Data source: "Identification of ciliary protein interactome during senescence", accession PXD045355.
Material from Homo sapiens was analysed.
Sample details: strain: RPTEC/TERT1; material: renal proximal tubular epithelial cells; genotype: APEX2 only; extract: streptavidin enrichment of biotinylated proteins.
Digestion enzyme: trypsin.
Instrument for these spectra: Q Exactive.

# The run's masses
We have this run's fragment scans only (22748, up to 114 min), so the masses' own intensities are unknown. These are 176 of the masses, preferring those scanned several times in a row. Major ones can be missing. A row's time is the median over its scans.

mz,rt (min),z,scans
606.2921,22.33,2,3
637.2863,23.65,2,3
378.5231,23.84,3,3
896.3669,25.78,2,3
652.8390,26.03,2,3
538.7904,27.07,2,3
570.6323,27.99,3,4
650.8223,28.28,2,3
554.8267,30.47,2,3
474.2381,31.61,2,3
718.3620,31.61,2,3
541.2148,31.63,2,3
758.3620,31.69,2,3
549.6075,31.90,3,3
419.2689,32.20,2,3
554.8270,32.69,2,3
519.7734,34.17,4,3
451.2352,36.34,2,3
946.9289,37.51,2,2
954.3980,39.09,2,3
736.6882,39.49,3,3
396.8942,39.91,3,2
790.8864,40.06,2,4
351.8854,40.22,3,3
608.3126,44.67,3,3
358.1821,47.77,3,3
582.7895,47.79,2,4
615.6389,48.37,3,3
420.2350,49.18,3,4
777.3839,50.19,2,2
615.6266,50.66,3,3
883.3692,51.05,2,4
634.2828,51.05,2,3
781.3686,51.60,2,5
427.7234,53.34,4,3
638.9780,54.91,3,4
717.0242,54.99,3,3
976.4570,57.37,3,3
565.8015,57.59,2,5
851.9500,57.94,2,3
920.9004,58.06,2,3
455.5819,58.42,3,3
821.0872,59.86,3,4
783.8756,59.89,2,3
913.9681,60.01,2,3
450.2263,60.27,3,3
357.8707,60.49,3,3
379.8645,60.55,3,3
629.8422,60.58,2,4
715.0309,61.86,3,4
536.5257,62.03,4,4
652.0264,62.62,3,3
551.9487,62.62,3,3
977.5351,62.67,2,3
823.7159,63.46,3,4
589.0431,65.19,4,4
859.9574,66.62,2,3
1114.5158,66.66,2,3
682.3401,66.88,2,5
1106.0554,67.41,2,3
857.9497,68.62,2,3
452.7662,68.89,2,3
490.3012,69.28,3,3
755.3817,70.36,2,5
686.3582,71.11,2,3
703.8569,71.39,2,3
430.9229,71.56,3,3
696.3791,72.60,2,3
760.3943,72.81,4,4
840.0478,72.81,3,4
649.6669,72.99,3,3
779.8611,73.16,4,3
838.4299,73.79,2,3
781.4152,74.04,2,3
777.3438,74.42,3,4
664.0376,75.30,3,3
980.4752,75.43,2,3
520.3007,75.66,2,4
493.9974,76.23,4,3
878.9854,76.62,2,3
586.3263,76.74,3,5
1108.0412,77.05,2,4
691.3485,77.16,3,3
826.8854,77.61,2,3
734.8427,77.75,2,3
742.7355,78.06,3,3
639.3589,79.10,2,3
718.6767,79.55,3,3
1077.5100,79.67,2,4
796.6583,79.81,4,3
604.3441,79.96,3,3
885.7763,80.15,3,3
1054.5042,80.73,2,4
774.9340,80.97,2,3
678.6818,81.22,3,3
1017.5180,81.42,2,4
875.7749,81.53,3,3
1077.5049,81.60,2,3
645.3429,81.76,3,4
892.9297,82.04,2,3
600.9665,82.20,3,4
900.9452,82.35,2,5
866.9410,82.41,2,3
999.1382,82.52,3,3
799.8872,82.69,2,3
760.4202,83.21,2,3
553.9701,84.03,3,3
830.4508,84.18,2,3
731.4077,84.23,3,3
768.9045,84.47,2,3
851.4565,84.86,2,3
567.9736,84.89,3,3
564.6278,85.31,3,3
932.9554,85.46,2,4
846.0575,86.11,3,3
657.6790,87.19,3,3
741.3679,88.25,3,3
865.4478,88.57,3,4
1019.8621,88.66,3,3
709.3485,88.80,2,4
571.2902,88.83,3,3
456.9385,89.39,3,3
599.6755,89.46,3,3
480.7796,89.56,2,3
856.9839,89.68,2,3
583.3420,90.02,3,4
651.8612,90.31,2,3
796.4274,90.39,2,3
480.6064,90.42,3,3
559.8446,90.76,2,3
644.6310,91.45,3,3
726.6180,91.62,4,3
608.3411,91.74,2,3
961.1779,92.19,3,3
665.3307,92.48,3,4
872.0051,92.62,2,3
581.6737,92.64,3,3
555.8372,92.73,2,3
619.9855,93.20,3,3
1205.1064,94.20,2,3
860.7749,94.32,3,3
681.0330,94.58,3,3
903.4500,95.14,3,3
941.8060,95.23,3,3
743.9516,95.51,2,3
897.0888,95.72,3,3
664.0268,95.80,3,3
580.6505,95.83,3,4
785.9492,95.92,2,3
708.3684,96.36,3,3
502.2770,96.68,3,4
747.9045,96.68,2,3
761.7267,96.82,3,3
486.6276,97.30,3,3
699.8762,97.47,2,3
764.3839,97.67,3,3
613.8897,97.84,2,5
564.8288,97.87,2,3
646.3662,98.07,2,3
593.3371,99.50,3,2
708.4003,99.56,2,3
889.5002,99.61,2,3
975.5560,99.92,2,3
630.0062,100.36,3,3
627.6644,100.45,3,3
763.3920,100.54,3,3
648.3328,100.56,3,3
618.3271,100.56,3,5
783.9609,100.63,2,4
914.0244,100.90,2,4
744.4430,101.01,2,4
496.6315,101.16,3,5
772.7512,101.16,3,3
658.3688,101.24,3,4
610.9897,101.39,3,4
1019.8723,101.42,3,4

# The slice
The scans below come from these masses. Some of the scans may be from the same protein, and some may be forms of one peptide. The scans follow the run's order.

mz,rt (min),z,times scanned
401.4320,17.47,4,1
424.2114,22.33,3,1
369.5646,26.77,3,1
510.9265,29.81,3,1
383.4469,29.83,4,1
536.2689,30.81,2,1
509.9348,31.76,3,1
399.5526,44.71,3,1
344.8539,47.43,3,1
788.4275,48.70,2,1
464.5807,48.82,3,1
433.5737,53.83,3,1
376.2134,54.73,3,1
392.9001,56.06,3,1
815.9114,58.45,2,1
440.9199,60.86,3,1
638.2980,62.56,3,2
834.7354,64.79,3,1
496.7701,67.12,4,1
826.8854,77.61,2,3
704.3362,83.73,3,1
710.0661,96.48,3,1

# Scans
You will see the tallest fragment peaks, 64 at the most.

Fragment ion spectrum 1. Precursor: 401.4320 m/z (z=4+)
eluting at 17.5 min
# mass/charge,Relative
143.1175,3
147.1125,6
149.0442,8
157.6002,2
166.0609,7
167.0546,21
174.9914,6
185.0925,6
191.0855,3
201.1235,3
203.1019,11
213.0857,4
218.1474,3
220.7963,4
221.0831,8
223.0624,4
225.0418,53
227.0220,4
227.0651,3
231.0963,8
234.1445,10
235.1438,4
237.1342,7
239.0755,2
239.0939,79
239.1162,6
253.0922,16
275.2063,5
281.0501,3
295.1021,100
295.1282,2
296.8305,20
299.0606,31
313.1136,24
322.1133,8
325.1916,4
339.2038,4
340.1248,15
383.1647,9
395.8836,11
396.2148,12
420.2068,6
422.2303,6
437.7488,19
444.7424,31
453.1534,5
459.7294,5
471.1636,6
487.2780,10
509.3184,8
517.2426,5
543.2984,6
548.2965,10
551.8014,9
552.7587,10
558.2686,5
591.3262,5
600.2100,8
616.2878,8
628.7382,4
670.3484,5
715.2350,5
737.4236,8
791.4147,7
Peak labels:
mz,ion
147.1125,y1 +K
234.1445,y2 +S
420.2068,y4 +GE
548.2965,y5 +K
791.4147,y7 +DK
396.2148,y7^2
444.7424,y8^2 +P
296.8305,y8^3
253.0922,b2 +DH
340.1248,b3 +S
471.1636,b4 +M
600.2100,b5 +E
715.2350,b6 +D
558.2686,y10-NH3^2
322.1133,b3-H2O
453.1534,b4-H2O
Leading candidate: DHSMEDPDKKGESK
Match probability: 99%
From: (E3-independent) E2 ubiquitin-conjugating enzyme (UBE2O, Q9C0C9)

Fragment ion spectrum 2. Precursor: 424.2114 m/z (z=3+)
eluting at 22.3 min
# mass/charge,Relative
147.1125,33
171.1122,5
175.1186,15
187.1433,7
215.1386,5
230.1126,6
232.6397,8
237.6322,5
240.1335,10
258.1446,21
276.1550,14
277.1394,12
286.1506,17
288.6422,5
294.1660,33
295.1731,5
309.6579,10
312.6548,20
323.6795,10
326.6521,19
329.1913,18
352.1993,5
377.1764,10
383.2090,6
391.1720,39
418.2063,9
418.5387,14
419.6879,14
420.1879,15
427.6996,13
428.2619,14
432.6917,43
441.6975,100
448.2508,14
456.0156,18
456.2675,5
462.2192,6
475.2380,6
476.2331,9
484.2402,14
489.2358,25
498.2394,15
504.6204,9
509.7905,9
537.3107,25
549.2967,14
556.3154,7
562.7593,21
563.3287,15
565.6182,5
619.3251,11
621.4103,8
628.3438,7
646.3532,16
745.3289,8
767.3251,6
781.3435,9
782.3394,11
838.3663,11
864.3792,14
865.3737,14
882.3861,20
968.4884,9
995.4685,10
Peak labels:
mz,ion
147.1125,y1 +K
276.1550,y2 +E
619.3251,y5 +ETL
489.2358,y8^2 +PTC[Carbamidomethyl]
294.1660,b2 +HR
326.6521,b5^2 +PTC[Carbamidomethyl]
781.3435,b6 +E
391.1720,b6^2
882.3861,b7 +T
441.6975,b7^2
995.4685,b8 +L
498.2394,b8^2
562.7593,b9^2 +E
258.1446,y2-H2O
277.1394,b2-NH3
475.2380,b4-NH3
237.6322,b4-H2O^2
864.3792,b7-H2O
432.6917,b7-H2O^2
418.2063,precursor-H2O^3
418.5387,precursor-NH3^3
187.1433,internal-TL-CO
215.1386,internal-TL
Leading candidate: HRPTC[Carbamidomethyl]ETLEK
Match probability: 99%
From: Dynamin-binding protein (DNMBP, Q6XZF7)

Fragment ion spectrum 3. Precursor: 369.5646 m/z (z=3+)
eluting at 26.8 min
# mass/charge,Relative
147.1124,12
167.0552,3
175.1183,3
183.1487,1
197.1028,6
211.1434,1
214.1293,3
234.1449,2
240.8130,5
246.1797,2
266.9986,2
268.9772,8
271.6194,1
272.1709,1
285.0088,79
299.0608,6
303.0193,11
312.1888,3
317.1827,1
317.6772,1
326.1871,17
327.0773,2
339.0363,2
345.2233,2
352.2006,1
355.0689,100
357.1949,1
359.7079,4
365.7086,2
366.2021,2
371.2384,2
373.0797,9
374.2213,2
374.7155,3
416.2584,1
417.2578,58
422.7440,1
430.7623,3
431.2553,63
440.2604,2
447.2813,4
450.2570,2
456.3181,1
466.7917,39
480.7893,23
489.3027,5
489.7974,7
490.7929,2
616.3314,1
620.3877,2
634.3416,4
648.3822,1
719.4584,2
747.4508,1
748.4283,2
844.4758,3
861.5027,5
Peak labels:
mz,ion
147.1124,y1 +K
246.1797,y2 +V
456.3181,y4 +PL
447.2813,y8^2
214.1293,b2 +GR
234.1449,b4^2 +PR
326.1871,b6^2 +PS
374.7155,b7^2 +P
861.5027,b8 +L
431.2553,b8^2
480.7893,b9^2 +V
312.1888,y6-NH3^2
197.1028,b2-NH3
450.2570,b4-NH3
634.3416,b6-NH3
317.1827,b6-H2O^2
317.6772,b6-NH3^2
365.7086,b7-H2O^2
366.2021,b7-NH3^2
844.4758,b8-NH3
422.7440,b8-NH3^2
648.3822,internal-PRPSPL
Leading candidate: GRPRPSPLVK
Match probability: 99%
From: Inverted formin-2 (INF2, Q27J81)

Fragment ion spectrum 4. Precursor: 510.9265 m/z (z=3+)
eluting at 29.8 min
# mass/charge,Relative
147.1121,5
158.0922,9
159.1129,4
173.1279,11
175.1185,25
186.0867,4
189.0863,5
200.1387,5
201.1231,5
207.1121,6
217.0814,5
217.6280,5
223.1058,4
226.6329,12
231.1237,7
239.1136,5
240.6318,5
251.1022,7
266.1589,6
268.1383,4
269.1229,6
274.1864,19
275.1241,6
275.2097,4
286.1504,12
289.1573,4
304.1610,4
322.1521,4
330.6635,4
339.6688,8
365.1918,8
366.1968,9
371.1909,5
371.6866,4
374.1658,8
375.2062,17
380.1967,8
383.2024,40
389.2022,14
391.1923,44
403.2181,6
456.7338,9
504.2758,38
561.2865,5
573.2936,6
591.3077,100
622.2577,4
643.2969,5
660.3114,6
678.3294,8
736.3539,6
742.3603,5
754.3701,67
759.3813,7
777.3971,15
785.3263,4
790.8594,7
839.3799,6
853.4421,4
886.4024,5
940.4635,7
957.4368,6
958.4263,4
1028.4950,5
Peak labels:
mz,ion
175.1185,y1 +R
304.1610,y2 +E
391.1923,y3 +S
754.3701,y6 +YSI
853.4421,y7 +V
266.1589,b2 +KH
403.2181,b3 +H
678.3294,b6 +TSS
339.6688,b6^2
777.3971,b7 +V
389.2022,b7^2
940.4635,b8 +Y
158.0922,y1-NH3
286.1504,y2-H2O
374.1658,y3-NH3
736.3539,y6-H2O
573.2936,b5-H2O
330.6635,b6-H2O^2
759.3813,b7-H2O
380.1967,b7-H2O^2
173.1279,internal-SI-CO
189.0863,internal-TS
201.1231,internal-SI
217.0814,internal-SE
223.1058,internal-YS-CO
239.1136,internal-HT
251.1022,internal-YS
275.1241,internal-HH
Leading candidate: KHHTSSVYSISER
Match probability: 99%
From: Dynamin-binding protein (DNMBP, Q6XZF7)

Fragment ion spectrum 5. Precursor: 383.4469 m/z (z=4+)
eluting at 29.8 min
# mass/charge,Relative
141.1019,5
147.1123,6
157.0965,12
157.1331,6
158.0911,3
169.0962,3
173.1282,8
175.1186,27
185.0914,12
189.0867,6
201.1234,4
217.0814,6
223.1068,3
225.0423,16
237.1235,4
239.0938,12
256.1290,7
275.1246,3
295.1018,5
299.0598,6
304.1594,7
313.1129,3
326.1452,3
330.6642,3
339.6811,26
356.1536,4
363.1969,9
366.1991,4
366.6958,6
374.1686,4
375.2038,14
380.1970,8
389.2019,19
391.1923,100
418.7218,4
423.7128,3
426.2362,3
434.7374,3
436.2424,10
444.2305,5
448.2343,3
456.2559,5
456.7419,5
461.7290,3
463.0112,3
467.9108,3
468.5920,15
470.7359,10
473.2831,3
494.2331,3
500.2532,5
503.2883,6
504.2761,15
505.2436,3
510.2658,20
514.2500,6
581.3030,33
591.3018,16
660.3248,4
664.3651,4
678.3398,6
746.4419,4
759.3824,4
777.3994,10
The same neutral mass as scan 4, in a different charge state and at about the same time. Recurring here: that scan's b6, b7, b7^2, y1, y2 and y3.
Peak labels:
mz,ion
175.1186,y1 +R
304.1594,y2 +E
391.1923,y3 +S
504.2761,b4
591.3018,b5 +S
678.3398,b6 +S
777.3994,b7 +V
389.2019,b7^2
470.7359,b8^2 +Y
514.2500,b9^2 +S
158.0911,y1-NH3
374.1686,y3-NH3
660.3248,b6-H2O
330.6642,b6-H2O^2
759.3824,b7-H2O
380.1970,b7-H2O^2
461.7290,b8-H2O^2
505.2436,b9-H2O^2
173.1282,internal-SI-CO
189.0867,internal-TS
201.1234,internal-SI
217.0814,internal-SE
275.1246,internal-HH
326.1452,internal-HTS
Leading candidate: KHHTSSVYSISER
Match probability: 99%
From: Dynamin-binding protein (DNMBP, Q6XZF7)

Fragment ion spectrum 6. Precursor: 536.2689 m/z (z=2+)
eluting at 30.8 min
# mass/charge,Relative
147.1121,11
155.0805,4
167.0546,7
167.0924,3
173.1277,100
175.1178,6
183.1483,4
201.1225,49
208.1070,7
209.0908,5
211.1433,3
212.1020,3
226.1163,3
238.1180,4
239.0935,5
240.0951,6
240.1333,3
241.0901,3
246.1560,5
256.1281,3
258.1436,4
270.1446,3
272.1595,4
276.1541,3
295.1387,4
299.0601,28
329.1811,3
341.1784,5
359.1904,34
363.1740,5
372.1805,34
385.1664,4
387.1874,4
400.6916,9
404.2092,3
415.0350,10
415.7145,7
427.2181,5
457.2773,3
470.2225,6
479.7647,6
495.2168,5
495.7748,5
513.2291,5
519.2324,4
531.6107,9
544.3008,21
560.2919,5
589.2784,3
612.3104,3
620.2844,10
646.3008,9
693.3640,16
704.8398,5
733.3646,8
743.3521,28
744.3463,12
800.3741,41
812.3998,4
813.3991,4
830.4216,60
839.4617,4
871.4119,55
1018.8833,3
Peak labels:
mz,ion
147.1121,y1 +K
359.1904,y3 +PD
589.2784,y5 +TE
646.3008,y6 +G
743.3521,y7 +P
372.1805,y7^2
800.3741,y8 +G
400.6916,y8^2
871.4119,y9 +A
201.1225,b2 +SL
272.1595,b3 +A
329.1811,b4 +G
341.1784,y3-H2O
470.2225,y4-H2O
363.1740,y7-H2O^2
173.1277,a2
155.0805,internal-GP
212.1020,internal-GPG
226.1163,internal-AGP
238.1180,internal-PGT-H2O
256.1281,internal-PGT
Leading candidate: SLAGPGTEPDK
Match probability: 99%
From: Dynamin-binding protein (DNMBP, Q6XZF7)

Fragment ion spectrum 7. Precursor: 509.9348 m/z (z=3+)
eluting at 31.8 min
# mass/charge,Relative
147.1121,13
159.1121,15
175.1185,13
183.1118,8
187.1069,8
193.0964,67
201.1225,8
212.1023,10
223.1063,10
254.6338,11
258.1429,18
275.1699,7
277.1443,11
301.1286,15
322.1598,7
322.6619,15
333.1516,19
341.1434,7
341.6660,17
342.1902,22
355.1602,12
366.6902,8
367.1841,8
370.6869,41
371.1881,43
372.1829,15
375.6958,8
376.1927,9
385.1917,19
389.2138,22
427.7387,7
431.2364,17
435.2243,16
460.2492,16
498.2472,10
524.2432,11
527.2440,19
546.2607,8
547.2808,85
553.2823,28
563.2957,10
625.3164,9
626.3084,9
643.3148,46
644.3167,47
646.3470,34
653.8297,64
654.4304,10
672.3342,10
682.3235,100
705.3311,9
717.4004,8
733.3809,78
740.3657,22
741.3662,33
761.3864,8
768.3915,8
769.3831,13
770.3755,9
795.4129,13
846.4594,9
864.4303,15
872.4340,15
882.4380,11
Peak labels:
mz,ion
147.1121,y1 +K
275.1699,y2 +Q
389.2138,y3 +N
460.2492,y4 +A
547.2808,y5 +S
646.3470,y6 +V
733.3809,y7 +S
846.4594,y8 +L
342.1902,b3 +ARN
553.2823,b5 +PN
277.1443,b5^2
682.3235,b6 +E
341.6660,b6^2
795.4129,b7 +L
882.4380,b8 +S
258.1429,y2-NH3
372.1829,y3-NH3
333.1516,b6-NH3^2
864.4303,b8-H2O
159.1121,internal-SV-CO
183.1118,internal-LS-H2O
187.1069,internal-SV
201.1225,internal-LS
212.1023,internal-NP
341.1434,internal-PNE
Leading candidate: ARNPNELSVSANQK
Match probability: 99%
From: Dynamin-binding protein (DNMBP, Q6XZF7)

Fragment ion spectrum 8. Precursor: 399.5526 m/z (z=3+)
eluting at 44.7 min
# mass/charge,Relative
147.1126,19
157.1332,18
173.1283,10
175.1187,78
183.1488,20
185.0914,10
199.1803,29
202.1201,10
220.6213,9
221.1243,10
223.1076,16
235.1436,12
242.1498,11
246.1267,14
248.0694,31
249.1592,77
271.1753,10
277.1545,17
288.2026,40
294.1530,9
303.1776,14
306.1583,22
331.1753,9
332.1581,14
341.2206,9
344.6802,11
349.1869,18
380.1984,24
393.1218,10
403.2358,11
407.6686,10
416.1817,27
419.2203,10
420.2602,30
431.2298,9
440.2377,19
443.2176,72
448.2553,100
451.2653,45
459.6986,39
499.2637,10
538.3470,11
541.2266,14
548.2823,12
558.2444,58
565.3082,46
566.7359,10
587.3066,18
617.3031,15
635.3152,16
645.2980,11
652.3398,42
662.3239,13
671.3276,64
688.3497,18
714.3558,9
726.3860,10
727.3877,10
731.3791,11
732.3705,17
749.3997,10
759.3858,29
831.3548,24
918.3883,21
Peak labels:
mz,ion
175.1187,y1 +R
288.2026,y2 +I
451.2653,y3 +Y
565.3082,y4 +N
652.3398,y5 +S
749.3997,y6 +P
349.1869,b3 +KGY
448.2553,b4 +V
271.1753,y2-NH3
548.2823,y4-NH3
635.3152,y5-NH3
731.3791,y6-H2O
732.3705,y6-NH3
331.1753,b3-H2O
332.1581,b3-NH3
431.2298,b4-NH3
420.2602,a4
Leading candidate: KGYVPSNYIR
Match probability: 99%
From: Dynamin-binding protein (DNMBP, Q6XZF7)

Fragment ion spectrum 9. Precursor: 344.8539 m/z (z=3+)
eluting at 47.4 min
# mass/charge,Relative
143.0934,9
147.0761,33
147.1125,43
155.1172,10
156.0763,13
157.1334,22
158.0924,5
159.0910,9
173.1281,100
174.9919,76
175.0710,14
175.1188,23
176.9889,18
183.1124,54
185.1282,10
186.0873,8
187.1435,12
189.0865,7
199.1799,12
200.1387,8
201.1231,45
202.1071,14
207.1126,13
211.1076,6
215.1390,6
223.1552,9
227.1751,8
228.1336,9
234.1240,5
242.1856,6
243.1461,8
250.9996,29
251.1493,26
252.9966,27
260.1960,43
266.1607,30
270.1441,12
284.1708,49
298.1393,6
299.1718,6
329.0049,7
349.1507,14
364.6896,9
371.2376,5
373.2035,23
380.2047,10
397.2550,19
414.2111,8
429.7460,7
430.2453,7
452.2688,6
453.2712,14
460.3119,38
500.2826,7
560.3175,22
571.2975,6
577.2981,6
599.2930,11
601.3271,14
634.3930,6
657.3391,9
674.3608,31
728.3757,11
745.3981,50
Peak labels:
mz,ion
147.1125,y1 +K
284.1708,y2 +H
397.2550,y3 +L
560.3175,y4 +Y
674.3608,y5 +N
745.3981,y6 +A
373.2035,y6^2
429.7460,y7^2 +L
175.0710,b2 +SS
266.1607,y2-H2O
657.3391,y5-NH3
728.3757,y6-NH3
364.6896,y6-NH3^2
270.1441,b3-H2O
147.0761,a2
299.1718,internal-LAN
349.1507,internal-ANY
414.2111,internal-YLH
430.2453,y7^2 isotope
Leading candidate: SSLANYLHK
Match probability: 99%
From: Methyl-CpG-binding domain protein 4 (MBD4, O95243)

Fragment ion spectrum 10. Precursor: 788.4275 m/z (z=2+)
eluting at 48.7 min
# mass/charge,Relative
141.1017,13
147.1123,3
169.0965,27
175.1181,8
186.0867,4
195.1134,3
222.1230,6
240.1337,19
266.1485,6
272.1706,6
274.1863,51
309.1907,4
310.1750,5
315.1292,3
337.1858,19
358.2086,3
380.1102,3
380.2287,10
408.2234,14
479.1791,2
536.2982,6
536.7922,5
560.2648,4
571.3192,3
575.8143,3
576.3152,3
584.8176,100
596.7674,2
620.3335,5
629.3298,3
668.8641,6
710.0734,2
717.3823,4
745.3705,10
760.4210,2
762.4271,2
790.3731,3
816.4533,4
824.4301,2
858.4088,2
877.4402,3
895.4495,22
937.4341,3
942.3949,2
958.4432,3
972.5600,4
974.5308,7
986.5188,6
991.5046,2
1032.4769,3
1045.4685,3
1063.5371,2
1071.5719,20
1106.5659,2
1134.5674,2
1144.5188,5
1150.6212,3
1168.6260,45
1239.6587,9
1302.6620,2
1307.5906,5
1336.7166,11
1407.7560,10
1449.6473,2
Peak labels:
mz,ion
175.1181,y1 +R
274.1863,y2 +V
717.3823,y6
816.4533,y7 +V
974.5308,y9 +GT
1071.5719,y10 +P
1168.6260,y11 +P
584.8176,y11^2
1239.6587,y12 +A
620.3335,y12^2
1336.7166,y13 +P
668.8641,y13^2
1407.7560,y14 +A
169.0965,b2 +AP
240.1337,b3 +A
337.1858,b4 +P
408.2234,b5 +A
1302.6620,b14
1150.6212,y11-H2O
575.8143,y11-H2O^2
222.1230,b3-H2O
141.1017,a2
309.1907,a4
380.2287,a5
195.1134,internal-PP
266.1485,internal-PAP
576.3152,y11-H2O^2 isotope
Leading candidate: APAPAPPGTVTQVDVR
Match probability: 99%
From: Epidermal growth factor receptor kinase substrate 8 (EPS8, Q12929)

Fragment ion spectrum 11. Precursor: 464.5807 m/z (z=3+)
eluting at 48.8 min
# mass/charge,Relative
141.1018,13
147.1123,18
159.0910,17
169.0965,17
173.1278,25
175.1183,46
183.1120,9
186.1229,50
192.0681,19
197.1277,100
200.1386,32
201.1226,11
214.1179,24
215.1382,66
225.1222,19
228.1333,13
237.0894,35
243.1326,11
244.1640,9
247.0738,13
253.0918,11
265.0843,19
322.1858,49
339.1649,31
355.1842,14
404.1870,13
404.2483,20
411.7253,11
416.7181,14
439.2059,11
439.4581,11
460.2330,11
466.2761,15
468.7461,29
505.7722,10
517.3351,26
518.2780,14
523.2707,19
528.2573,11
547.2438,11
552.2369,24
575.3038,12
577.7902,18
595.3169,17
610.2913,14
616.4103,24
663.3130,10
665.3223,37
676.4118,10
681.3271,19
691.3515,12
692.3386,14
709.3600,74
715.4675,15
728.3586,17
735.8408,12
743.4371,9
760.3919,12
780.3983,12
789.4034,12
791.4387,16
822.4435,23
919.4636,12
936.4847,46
Peak labels:
mz,ion
175.1183,y1 +R
466.2761,y3 +YK
595.3169,y4 +E
709.3600,y5 +N
355.1842,y5^2
822.4435,y6 +I
411.7253,y6^2
936.4847,y7 +N
468.7461,y7^2
518.2780,y8^2 +V
575.3038,y9^2 +N
243.1326,b2 +EI
691.3515,y5-H2O
692.3386,y5-NH3
919.4636,y7-NH3
460.2330,y7-NH3^2
225.1222,b2-H2O
339.1649,b3-H2O
215.1382,a2
Leading candidate: EINVNINEYKR
Match probability: 99%
From: Dynamin-binding protein (DNMBP, Q6XZF7)

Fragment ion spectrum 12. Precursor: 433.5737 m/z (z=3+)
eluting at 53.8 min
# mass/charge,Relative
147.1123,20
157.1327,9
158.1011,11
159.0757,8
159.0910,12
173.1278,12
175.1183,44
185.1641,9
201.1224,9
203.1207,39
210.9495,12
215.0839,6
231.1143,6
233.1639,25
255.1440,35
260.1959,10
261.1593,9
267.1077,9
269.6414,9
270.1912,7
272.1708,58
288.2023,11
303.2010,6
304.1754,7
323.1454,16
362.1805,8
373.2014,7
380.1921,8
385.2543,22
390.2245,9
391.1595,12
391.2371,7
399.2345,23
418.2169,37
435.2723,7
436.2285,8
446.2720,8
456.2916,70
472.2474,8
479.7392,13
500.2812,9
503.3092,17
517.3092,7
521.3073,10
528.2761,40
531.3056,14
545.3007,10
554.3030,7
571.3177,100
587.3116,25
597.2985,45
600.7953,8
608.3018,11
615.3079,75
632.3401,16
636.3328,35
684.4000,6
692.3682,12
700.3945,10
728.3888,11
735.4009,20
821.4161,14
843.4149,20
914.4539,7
Peak labels:
mz,ion
175.1183,y1 +R
272.1708,y2 +P
385.2543,y3 +L
456.2916,y4 +A
571.3177,y5 +D
684.4000,y6 +L
270.1912,b2 +RL
399.2345,b3 +E
528.2761,b4 +E
615.3079,b5 +S
728.3888,b6 +L
843.4149,b7 +D
914.4539,b8 +A
255.1440,y2-NH3
597.2985,b5-H2O
500.2812,a4
587.3116,a5
700.3945,a6
173.1278,internal-SL-CO
201.1224,internal-SL
Leading candidate: RLEESLDALPR
Match probability: 99%
From: Rho family-interacting cell polarization regulator 1 (RIPOR1, Q6ZS17)

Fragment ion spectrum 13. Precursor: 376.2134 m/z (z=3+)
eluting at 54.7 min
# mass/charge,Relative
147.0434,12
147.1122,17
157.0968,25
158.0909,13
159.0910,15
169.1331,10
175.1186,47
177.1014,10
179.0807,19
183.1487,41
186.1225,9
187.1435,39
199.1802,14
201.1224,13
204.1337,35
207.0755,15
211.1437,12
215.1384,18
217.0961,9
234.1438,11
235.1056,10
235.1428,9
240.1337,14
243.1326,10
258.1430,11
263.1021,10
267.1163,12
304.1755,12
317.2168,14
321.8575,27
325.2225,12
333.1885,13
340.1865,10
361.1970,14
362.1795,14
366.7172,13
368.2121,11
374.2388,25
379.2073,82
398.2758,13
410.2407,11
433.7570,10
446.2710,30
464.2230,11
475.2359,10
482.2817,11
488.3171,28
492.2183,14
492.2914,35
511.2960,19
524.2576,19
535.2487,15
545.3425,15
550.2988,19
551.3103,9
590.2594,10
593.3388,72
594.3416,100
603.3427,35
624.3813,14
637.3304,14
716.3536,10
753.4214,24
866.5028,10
Peak labels:
mz,ion
147.1122,y1 +K
204.1337,y2 +G
317.2168,y3 +I
374.2388,y4 +G
511.2960,y5 +H
624.3813,y6 +L
753.4214,y7 +E
866.5028,y8 +I
433.7570,y8^2
482.2817,y9^2 +P
321.8575,y9^3
186.1225,y2-H2O
368.2121,y7-H2O^2
Leading candidate: YPIELHGIGK
Match probability: 90%
From: Methyl-CpG-binding domain protein 4 (MBD4, O95243)

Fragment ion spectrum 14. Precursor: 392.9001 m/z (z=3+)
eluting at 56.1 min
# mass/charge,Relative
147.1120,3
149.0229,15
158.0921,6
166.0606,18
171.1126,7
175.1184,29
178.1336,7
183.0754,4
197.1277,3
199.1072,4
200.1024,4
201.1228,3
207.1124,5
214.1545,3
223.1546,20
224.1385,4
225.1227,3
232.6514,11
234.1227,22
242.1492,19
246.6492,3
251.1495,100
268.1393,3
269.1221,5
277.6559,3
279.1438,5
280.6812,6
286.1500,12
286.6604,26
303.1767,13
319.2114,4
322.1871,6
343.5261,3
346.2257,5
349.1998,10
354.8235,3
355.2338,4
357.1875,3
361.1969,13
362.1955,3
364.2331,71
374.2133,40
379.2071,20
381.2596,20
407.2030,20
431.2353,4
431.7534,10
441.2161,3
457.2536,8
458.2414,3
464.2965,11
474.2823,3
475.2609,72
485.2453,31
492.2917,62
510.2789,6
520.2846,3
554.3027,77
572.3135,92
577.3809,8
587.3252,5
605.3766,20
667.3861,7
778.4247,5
Peak labels:
mz,ion
175.1184,y1 +R
303.1767,y2 +Q
374.2133,y3 +A
475.2609,y4 +T
572.3135,y5 +P
286.6604,y5^2
251.1495,b2 +LH
364.2331,b3 +L
492.2917,b4 +Q
246.6492,b4^2
605.3766,b5 +L
158.0921,y1-NH3
286.1500,y2-NH3
357.1875,y3-NH3
457.2536,y4-H2O
554.3027,y5-H2O
277.6559,y5-H2O^2
667.3861,y6-H2O
346.2257,b3-H2O
474.2823,b4-H2O
223.1546,a2
464.2965,a4
577.3809,a5
171.1126,internal-PT-CO
199.1072,internal-PT
200.1024,internal-AQ
214.1545,internal-LQ-CO
242.1492,internal-LQ
355.2338,internal-LQL
379.2071,internal-HLQ
Leading candidate: LHLQLPTAQR
Match probability: 99%
From: TNF receptor-associated factor 6 (TRAF6, Q9Y4K3)

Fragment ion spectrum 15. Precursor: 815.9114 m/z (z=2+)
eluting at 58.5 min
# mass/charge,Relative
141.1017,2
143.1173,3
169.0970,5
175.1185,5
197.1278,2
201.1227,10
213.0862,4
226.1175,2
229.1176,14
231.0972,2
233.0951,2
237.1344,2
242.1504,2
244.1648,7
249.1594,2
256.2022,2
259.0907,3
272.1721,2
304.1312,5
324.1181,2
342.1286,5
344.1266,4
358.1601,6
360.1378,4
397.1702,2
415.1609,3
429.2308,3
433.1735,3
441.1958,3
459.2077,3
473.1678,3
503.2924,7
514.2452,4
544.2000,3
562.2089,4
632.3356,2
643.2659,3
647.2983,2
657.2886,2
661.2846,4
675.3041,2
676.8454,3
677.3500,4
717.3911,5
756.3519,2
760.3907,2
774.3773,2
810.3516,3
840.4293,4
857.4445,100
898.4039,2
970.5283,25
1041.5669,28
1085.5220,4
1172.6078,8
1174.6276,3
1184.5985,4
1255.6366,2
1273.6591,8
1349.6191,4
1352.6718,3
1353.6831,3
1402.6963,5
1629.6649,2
Peak labels:
mz,ion
175.1185,y1 +R
503.2924,y5
632.3356,y6 +E
760.3907,y7 +Q
857.4445,y8 +P
429.2308,y8^2
970.5283,y9 +L
1041.5669,y10 +A
1172.6078,y11 +M
1273.6591,y12 +T
1402.6963,y13 +E
229.1176,b2 +VE
358.1601,b3 +E
459.2077,b4 +T
661.2846,b6 +MA
1255.6366,y12-H2O
441.1958,b4-H2O
756.3519,b7-H2O
201.1227,a2
213.0862,internal-ET-H2O
226.1175,internal-PQ
231.0972,internal-ET
233.0951,internal-TM
259.0907,internal-EE
304.1312,internal-TMA
342.1286,internal-EET-H2O
360.1378,internal-EET
433.1735,internal-ETMA
Leading candidate: VEETMALPQEGSLAR
Match probability: 99%
From: Dynamin-binding protein (DNMBP, Q6XZF7)

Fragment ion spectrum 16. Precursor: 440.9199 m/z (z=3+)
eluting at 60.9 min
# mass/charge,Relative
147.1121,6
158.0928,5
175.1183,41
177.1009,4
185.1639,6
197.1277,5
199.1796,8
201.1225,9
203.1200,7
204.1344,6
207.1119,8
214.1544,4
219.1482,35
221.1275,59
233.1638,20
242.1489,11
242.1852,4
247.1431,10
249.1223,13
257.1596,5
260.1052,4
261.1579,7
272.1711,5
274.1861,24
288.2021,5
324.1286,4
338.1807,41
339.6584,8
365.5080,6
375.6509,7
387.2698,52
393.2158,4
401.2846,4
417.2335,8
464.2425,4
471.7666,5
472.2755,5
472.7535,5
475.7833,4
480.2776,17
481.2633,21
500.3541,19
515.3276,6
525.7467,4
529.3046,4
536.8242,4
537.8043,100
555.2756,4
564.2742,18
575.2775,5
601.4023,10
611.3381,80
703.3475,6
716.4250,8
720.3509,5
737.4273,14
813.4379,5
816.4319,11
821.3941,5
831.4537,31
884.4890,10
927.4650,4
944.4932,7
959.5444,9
Peak labels:
mz,ion
175.1183,y1 +R
274.1861,y2 +V
387.2698,y3 +L
500.3541,y4 +L
601.4023,y5 +T
716.4250,y6 +D
831.4537,y7 +D
959.5444,y8 +K
480.2776,y8^2
536.8242,y9^2 +I
249.1223,b2 +TF
720.3509,b6
821.3941,b7 +T
158.0928,y1-NH3
257.1596,y2-NH3
813.4379,y7-H2O
471.7666,y8-NH3^2
221.1275,a2
Leading candidate: TFIKDDTLLVR
Match probability: 90%
From: TNF receptor-associated factor 6 (TRAF6, Q9Y4K3)

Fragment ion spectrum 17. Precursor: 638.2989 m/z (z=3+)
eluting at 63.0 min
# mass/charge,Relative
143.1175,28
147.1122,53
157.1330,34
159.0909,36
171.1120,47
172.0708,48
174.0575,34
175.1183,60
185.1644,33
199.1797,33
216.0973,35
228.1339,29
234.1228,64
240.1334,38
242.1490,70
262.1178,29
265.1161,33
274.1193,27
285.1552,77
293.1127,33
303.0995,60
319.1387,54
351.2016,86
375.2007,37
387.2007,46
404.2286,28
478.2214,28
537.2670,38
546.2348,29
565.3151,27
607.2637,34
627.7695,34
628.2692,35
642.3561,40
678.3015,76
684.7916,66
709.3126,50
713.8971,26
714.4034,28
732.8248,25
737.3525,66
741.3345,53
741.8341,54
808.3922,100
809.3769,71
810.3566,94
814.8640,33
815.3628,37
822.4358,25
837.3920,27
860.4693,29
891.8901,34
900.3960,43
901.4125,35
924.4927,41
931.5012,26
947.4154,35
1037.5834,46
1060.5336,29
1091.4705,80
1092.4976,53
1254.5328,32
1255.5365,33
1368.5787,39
Peak labels:
mz,ion
147.1122,y1 +K
351.2016,y3 +GF
537.2670,y5 +AD
709.3126,y7 +GD
810.3566,y8 +T
947.4154,y9 +H
1091.4705,y11 +GS
546.2348,y11^2
1254.5328,y12 +Y
627.7695,y12^2
1368.5787,y13 +N
684.7916,y13^2
741.3345,y14^2 +L
814.8640,y15^2 +F
900.3960,y17^2 +GN
171.1120,b2 +IG
285.1552,b3 +N
732.8248,y14-NH3^2
891.8901,y17-NH3^2
143.1175,a2
319.1387,internal-GNF
375.2007,internal-NFL
628.2692,y12^2 isotope
741.8341,y14^2 isotope
815.3628,y15^2 isotope
1255.5365,y12 isotope
Leading candidate: IGNFLNYGSHTGDADGFK
Match probability: 99%
From: Inverted formin-2 (INF2, Q27J81)

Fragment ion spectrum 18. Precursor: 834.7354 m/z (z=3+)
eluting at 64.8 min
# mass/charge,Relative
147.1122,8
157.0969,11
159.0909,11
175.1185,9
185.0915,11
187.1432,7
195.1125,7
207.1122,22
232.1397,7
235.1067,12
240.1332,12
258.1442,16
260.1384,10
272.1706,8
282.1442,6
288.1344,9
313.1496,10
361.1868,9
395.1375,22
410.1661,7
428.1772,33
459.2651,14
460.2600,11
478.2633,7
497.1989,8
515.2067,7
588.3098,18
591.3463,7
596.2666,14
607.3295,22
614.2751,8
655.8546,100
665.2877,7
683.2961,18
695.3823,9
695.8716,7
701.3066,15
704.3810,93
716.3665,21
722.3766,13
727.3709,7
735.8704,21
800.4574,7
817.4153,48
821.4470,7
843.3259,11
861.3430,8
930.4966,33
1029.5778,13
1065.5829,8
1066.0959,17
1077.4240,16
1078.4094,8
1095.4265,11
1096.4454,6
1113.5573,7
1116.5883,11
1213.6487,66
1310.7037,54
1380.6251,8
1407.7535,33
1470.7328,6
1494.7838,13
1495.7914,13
Peak labels:
mz,ion
175.1185,y1 +R
232.1397,y2 +G
459.2651,y4 +NL
588.3098,y5 +E
716.3665,y6 +Q
817.4153,y7 +T
930.4966,y8 +I
1116.5883,y10 +SV
1213.6487,y11 +P
607.3295,y11^2
1310.7037,y12 +P
655.8546,y12^2
1407.7535,y13 +P
704.3810,y13^2
1494.7838,y14 +S
235.1067,b2 +SF
395.1375,b3 +C[Carbamidomethyl]
695.3823,y13-H2O^2
695.8716,y13-NH3^2
1077.4240,b11-H2O
207.1122,a2
157.0969,internal-SP-CO
185.0915,internal-SP
195.1125,internal-PP
282.1442,internal-SPP
313.1496,internal-PGGT
428.1772,internal-PGGTD
478.2633,internal-PPPSV
515.2067,internal-PGGTDS
591.3463,internal-PPPSVI
1495.7914,y14 isotope
Leading candidate: SFC[Carbamidomethyl]PGGTDSVSPPPSVITQENLGR
Match probability: 99%
From: (E3-independent) E2 ubiquitin-conjugating enzyme (UBE2O, Q9C0C9)

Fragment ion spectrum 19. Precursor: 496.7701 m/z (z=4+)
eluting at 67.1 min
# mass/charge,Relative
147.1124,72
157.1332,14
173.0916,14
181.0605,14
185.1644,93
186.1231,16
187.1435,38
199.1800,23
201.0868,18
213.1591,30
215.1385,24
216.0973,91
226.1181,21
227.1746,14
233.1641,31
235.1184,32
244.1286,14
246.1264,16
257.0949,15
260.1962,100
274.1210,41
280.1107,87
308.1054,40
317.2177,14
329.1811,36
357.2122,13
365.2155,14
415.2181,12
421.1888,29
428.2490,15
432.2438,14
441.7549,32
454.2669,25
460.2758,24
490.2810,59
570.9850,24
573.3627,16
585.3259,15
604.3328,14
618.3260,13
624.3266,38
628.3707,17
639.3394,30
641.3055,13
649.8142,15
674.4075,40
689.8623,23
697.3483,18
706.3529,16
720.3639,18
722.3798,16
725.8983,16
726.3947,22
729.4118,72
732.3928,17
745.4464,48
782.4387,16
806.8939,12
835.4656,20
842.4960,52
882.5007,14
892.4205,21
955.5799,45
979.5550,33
Peak labels:
mz,ion
147.1124,y1 +K
260.1962,y2 +I
460.2758,y4 +AE
573.3627,y5 +I
674.4075,y6 +T
745.4464,y7 +A
882.5007,y8 +H
441.7549,y8^2
979.5550,y9 +P
490.2810,y9^2
604.3328,y11^2 +VE
725.8983,y13^2 +DK
782.4387,y14^2 +L
570.9850,y15^3 +F
624.3266,y16^3 +C[Carbamidomethyl]
274.1210,b2 +LC[Carbamidomethyl]
421.1888,b3 +F
706.3529,b12^2
697.3483,b12-H2O^2
246.1264,a2
357.2122,internal-LDK
415.2181,internal-TIAE
454.2669,internal-KVEP
726.3947,y13^2 isotope
Leading candidate: LC[Carbamidomethyl]FLDKVEPHATIAEIK
Match probability: 99%
From: Very-long-chain enoyl-CoA reductase (TECR, Q9NZ01)

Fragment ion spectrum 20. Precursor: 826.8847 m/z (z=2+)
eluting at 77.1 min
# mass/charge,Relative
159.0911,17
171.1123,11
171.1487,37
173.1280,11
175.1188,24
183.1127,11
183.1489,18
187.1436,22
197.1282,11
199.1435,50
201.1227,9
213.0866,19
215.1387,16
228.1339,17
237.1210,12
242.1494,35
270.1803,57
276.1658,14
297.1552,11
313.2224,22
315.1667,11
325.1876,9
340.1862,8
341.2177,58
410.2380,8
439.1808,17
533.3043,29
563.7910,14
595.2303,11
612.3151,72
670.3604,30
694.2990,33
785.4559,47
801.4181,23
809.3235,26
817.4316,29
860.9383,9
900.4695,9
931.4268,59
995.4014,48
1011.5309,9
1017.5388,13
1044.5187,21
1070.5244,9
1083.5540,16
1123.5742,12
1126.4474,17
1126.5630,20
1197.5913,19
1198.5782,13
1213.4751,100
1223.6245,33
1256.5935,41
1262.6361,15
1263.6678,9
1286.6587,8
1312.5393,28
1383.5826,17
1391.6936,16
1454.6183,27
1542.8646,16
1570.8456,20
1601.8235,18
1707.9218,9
Peak labels:
mz,ion
175.1188,y1 +R
595.2303,y4 +C[Carbamidomethyl]ME
694.2990,y5 +V
809.3235,y6 +D
995.4014,y7 +W
1126.4474,y8 +M
1213.4751,y9 +S
1312.5393,y10 +V
1383.5826,y11 +A
1454.6183,y12 +A
199.1435,b2 +VV
270.1803,b3 +A
341.2177,b4 +A
171.1487,a2
313.2224,a4
242.1494,internal-VAA
159.0911,imm. W
Leading candidate: VVAAVSMWDVC[Carbamidomethyl]MER
Match probability: 99%
From: Dynamin-binding protein (DNMBP, Q6XZF7)

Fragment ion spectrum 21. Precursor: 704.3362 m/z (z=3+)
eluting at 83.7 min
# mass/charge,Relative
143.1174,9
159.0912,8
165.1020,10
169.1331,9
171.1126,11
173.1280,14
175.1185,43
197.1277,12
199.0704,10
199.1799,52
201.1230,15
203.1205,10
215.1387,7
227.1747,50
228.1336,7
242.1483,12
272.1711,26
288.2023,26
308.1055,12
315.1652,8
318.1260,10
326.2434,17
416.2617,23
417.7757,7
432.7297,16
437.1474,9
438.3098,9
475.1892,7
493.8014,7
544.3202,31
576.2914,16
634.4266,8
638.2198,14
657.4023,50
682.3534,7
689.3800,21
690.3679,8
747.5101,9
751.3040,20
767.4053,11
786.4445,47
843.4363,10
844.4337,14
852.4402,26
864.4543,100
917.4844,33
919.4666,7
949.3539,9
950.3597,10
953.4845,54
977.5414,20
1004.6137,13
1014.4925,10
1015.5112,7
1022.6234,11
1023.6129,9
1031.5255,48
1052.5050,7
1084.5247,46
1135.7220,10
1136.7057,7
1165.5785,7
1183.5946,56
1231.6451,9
Peak labels:
mz,ion
175.1185,y1 +R
288.2023,y2 +L
416.2617,y3 +Q
544.3202,y4 +Q
657.4023,y5 +L
786.4445,y6 +E
917.4844,y7 +M
1031.5255,y8 +N
1231.6451,y10 +SL
308.1055,b2 +FC[Carbamidomethyl]
437.1474,b3 +E
638.2198,b5 +SN
751.3040,b6 +I
1014.4925,y8-NH3
950.3597,b8-NH3
315.1652,internal-SNI
Leading candidate: FC[Carbamidomethyl]ESNIESLNMELQQLR
Match probability: 99%
From: Dynamin-binding protein (DNMBP, Q6XZF7)
Likely co-fragmented peptide: KPVIPVLSSTILPSTYQIR [z=3] - b4 438.3098, b6 634.4266, b7 747.5101, y6 767.4053, y7 864.4543, y8 977.5414, b10 1022.6234

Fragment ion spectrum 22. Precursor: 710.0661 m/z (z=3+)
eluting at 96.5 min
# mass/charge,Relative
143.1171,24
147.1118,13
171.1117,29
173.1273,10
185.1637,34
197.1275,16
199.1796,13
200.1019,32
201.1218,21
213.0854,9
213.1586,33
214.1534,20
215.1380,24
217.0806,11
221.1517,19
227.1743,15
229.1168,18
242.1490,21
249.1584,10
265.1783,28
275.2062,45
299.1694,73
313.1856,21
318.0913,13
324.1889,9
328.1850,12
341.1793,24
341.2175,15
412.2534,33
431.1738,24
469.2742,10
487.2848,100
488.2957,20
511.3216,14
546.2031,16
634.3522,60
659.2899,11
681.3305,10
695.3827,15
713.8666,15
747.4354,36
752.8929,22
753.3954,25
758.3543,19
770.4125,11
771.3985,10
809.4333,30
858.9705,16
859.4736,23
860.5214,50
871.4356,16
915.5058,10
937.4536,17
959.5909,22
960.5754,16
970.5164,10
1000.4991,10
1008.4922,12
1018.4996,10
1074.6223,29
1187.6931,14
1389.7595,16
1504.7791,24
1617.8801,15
Peak labels:
mz,ion
147.1118,y1 +K
275.2062,y2 +K
487.2848,y4 +PD
634.3522,y5 +F
747.4354,y6 +L
860.5214,y7 +L
959.5909,y8 +V
1074.6223,y9 +D
1187.6931,y10 +L
1389.7595,y12 +SD
695.3827,y12^2
1504.7791,y13 +D
752.8929,y13^2
809.4333,y14^2 +I
858.9705,y15^2 +V
915.5058,y16^2 +L
171.1117,b2 +VA
299.1694,b3 +Q
412.2534,b4 +L
511.3216,b5 +V
469.2742,y4-H2O
143.1171,a2
185.1637,internal-LV-CO
199.1796,internal-LL-CO
200.1019,internal-AQ
201.1218,internal-ID-CO
213.0854,internal-PD
213.1586,internal-LV
214.1534,internal-QL-CO
227.1743,internal-LL
229.1168,internal-ID
242.1490,internal-QL
313.1856,internal-AQL
318.0913,internal-DSD
328.1850,internal-VID
341.1793,internal-PDK
341.2175,internal-QLV
431.1738,internal-IDSD
753.3954,y13^2 isotope
859.4736,y15^2 isotope
Leading candidate: VAQLVIDSDLDVLLFPDKK
Match probability: 99%
From: Gasdermin-D (GSDMD, P57764)

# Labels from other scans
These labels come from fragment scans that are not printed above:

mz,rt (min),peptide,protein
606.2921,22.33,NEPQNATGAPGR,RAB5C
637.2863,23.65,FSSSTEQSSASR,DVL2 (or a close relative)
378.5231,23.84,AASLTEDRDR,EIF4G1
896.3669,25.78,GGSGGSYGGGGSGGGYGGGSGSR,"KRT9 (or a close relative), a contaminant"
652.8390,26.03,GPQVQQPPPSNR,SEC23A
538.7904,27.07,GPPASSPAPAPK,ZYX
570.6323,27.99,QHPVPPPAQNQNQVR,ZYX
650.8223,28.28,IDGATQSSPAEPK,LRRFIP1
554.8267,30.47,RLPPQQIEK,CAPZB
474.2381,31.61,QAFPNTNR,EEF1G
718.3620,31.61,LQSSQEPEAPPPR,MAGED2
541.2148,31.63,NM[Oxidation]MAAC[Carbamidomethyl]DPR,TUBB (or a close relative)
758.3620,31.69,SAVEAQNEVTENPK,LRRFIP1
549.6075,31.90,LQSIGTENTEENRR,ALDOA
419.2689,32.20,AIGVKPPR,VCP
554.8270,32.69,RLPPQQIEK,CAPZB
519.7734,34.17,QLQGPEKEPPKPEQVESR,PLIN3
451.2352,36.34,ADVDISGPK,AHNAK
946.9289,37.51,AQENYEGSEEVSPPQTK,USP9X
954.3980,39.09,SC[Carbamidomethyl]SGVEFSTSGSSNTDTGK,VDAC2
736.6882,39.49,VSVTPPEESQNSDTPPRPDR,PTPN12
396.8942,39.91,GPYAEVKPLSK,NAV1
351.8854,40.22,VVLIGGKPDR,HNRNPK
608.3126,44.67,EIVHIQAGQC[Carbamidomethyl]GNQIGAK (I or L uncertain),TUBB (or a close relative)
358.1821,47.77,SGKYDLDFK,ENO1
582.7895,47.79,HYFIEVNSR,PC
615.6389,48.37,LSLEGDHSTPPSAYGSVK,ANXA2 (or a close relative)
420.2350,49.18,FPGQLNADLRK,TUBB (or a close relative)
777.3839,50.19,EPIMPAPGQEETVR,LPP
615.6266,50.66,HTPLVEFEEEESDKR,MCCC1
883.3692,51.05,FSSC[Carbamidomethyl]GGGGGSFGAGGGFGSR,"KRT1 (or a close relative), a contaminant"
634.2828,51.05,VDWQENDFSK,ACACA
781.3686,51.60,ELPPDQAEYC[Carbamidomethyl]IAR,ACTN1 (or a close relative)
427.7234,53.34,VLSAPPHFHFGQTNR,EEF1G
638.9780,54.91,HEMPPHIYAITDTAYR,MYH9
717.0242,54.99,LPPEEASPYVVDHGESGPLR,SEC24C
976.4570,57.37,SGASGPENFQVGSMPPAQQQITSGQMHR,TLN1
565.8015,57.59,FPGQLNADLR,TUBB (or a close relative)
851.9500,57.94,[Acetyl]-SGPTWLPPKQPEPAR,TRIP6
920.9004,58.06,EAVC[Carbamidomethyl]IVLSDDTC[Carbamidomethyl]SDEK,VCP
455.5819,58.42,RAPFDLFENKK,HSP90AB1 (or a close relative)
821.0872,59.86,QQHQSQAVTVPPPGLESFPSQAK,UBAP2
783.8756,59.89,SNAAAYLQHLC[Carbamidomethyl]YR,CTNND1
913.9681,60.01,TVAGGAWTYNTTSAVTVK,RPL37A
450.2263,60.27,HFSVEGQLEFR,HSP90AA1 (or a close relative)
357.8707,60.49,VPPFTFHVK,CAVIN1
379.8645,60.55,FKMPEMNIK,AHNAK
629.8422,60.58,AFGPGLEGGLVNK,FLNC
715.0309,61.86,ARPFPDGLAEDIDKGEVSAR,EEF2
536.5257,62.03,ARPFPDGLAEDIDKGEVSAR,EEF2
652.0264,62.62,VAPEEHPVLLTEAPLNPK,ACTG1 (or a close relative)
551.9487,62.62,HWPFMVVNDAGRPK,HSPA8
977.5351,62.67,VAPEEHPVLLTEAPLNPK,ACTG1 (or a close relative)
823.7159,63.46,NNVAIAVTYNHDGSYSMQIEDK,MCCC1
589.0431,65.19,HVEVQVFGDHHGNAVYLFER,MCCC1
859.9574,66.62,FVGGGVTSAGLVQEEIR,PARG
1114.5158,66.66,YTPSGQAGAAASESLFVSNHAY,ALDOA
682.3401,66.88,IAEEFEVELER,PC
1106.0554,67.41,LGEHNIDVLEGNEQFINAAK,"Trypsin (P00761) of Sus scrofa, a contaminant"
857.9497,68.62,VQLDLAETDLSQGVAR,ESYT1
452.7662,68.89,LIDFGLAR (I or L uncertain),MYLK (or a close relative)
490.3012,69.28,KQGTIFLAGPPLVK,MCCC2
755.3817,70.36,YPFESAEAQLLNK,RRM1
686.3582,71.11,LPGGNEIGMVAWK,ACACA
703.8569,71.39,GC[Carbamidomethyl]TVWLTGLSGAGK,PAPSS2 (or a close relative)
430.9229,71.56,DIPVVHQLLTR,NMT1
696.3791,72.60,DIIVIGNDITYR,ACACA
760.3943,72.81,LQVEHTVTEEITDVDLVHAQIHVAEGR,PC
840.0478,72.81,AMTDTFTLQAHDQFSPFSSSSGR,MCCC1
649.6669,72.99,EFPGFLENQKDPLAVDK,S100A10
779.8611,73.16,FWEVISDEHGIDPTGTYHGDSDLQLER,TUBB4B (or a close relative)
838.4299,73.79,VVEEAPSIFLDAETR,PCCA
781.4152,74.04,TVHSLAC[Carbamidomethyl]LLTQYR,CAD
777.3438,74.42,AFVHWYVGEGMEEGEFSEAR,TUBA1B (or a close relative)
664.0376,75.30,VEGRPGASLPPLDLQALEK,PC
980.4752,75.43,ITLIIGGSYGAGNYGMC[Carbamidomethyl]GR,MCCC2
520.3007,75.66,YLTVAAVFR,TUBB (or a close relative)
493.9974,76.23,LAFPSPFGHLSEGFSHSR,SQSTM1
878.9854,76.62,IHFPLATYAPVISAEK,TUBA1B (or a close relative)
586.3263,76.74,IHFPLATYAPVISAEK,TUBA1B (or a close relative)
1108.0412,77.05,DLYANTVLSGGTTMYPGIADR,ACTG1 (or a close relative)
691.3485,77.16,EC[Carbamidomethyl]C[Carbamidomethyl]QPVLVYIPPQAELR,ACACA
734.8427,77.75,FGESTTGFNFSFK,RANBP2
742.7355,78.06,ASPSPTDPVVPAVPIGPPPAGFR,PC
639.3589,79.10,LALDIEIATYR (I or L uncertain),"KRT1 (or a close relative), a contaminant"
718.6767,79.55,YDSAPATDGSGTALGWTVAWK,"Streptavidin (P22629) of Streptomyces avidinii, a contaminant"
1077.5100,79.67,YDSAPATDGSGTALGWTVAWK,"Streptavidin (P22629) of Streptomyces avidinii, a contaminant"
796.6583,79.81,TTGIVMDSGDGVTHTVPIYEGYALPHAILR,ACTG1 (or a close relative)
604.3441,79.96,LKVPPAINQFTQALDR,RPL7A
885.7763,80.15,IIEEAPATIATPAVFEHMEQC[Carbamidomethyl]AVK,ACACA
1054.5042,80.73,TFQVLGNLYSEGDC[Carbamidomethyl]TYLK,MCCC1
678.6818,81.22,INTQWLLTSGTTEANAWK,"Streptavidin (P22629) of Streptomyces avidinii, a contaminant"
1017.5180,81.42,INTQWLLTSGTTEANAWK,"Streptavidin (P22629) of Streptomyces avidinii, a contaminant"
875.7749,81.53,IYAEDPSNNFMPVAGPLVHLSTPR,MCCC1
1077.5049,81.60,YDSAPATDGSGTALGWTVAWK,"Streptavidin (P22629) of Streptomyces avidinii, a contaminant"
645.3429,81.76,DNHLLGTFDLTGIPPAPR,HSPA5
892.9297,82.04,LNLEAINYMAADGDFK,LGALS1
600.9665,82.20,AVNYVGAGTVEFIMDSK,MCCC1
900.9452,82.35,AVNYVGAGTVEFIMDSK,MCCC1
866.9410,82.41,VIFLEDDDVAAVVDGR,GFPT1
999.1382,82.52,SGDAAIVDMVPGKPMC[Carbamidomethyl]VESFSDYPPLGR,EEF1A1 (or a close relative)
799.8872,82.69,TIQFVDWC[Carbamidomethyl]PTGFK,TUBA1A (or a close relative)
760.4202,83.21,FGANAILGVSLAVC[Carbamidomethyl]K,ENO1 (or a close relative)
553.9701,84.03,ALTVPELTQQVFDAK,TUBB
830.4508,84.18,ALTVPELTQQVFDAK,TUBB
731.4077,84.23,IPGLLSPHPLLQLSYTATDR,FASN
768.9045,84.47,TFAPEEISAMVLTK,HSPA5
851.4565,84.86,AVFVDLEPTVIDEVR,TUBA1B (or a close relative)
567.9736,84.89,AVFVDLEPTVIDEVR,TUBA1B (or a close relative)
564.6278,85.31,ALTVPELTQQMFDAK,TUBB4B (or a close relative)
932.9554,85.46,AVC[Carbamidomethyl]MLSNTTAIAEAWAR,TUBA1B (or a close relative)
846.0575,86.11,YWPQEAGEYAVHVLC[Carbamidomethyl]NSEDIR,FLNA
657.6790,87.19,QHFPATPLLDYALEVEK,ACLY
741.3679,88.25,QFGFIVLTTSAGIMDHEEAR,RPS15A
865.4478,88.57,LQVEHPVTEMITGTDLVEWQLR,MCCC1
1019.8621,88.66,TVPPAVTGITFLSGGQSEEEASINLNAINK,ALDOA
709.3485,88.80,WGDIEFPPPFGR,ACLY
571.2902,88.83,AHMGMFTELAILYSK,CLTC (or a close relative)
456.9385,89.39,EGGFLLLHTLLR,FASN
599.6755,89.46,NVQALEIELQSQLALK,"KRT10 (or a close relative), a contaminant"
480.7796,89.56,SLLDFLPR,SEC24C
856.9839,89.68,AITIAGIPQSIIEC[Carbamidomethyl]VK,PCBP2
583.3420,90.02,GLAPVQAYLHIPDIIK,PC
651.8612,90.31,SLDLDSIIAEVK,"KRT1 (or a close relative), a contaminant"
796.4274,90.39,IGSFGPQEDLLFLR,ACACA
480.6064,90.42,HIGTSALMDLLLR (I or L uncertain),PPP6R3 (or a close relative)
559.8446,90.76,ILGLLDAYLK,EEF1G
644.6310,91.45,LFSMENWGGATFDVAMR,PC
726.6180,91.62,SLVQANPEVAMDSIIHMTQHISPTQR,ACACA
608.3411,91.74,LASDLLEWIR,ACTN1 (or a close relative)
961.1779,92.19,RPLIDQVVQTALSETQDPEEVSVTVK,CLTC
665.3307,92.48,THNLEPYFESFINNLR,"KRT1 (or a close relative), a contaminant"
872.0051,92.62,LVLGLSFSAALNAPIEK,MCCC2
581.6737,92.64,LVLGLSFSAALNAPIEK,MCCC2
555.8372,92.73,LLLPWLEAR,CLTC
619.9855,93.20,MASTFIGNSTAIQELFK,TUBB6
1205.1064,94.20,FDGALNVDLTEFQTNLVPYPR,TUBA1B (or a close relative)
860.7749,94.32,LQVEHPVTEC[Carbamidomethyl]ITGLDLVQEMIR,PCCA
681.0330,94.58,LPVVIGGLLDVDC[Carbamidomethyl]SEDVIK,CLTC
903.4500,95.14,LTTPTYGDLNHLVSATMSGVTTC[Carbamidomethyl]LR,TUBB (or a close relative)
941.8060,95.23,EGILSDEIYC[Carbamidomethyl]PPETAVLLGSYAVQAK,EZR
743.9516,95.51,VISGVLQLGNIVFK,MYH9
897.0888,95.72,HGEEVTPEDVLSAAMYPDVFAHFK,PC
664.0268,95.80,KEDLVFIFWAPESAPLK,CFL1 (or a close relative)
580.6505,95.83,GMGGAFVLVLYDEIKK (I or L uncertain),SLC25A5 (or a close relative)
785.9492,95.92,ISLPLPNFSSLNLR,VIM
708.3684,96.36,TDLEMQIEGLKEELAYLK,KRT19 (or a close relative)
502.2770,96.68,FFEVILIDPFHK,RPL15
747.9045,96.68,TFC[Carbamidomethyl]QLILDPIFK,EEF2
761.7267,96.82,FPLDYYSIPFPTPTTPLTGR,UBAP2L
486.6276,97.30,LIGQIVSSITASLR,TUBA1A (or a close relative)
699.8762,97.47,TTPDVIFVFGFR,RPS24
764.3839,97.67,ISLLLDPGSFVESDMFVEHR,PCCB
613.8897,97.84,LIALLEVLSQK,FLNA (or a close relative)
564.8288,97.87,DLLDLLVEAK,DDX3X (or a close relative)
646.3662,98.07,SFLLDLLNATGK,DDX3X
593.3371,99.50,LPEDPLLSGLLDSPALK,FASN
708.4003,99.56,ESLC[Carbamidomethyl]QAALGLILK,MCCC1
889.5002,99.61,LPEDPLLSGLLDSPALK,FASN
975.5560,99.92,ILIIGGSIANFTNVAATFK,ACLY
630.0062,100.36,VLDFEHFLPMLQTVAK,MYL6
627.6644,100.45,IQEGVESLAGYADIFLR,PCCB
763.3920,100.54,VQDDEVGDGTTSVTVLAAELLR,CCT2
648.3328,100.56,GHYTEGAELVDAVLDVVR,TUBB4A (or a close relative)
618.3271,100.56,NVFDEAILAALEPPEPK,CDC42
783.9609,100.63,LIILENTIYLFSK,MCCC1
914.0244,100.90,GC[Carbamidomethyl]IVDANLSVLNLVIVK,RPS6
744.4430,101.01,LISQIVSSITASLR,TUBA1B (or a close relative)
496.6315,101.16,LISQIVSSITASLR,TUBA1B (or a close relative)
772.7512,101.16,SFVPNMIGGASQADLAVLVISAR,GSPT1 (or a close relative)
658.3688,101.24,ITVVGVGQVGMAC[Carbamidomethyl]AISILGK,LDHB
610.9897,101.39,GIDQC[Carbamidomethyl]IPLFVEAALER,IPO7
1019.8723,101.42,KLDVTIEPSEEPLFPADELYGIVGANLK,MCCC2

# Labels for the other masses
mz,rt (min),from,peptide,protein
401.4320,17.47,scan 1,DHSMEDPDKKGESK,UBE2O
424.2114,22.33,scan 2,HRPTC[Carbamidomethyl]ETLEK,DNMBP
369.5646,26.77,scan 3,GRPRPSPLVK,INF2
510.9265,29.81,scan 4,KHHTSSVYSISER,DNMBP
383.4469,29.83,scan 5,KHHTSSVYSISER,DNMBP
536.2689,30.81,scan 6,SLAGPGTEPDK,DNMBP
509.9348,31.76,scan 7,ARNPNELSVSANQK,DNMBP
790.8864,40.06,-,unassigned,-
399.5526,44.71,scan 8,KGYVPSNYIR,DNMBP
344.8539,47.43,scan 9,SSLANYLHK,MBD4
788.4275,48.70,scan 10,APAPAPPGTVTQVDVR,EPS8
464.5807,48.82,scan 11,EINVNINEYKR,DNMBP
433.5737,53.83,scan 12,RLEESLDALPR,RIPOR1
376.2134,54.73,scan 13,YPIELHGIGK,MBD4
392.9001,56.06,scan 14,LHLQLPTAQR,TRAF6
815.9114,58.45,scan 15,VEETMALPQEGSLAR,DNMBP
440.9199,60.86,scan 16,TFIKDDTLLVR,TRAF6
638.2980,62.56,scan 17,IGNFLNYGSHTGDADGFK,INF2
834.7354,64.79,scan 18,SFC[Carbamidomethyl]PGGTDSVSPPPSVITQENLGR,UBE2O
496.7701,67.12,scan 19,LC[Carbamidomethyl]FLDKVEPHATIAEIK,TECR
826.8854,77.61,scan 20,VVAAVSMWDVC[Carbamidomethyl]MER,DNMBP
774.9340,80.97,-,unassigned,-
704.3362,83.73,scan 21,FC[Carbamidomethyl]ESNIESLNMELQQLR,DNMBP
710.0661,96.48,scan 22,VAQLVIDSDLDVLLFPDKK,GSDMD

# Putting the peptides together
- Scans 1 and 18: 2 peptides of (E3-independent) E2 ubiquitin-conjugating enzyme (UBE2O, Q9C0C9). These scans cover residues 312-335 and 409-422 of its 1292 residues.
- Scans 2, 4, 5, 6, 7, 8, 11, 15, 20 and 21: 9 peptides of Dynamin-binding protein (DNMBP, Q6XZF7). These scans cover residues 305-319, 508-520, 562-572, 666-675, 737-753, 959-969, 1059-1072, 1526-1539 and 1563-1572 of its 1577 residues.
- Scans 3 and 17: 2 peptides of Inverted formin-2 (INF2, Q27J81). These scans cover residues 346-355 and 764-781 of its 1249 residues.
- Scans 9 and 13: 2 peptides of Methyl-CpG-binding domain protein 4 (MBD4, O95243). These scans cover residues 122-130 and 530-539 of its 580 residues.
- Scans 14 and 16: 2 peptides of TNF receptor-associated factor 6 (TRAF6, Q9Y4K3). These scans cover residues 393-402 and 486-496 of its 522 residues.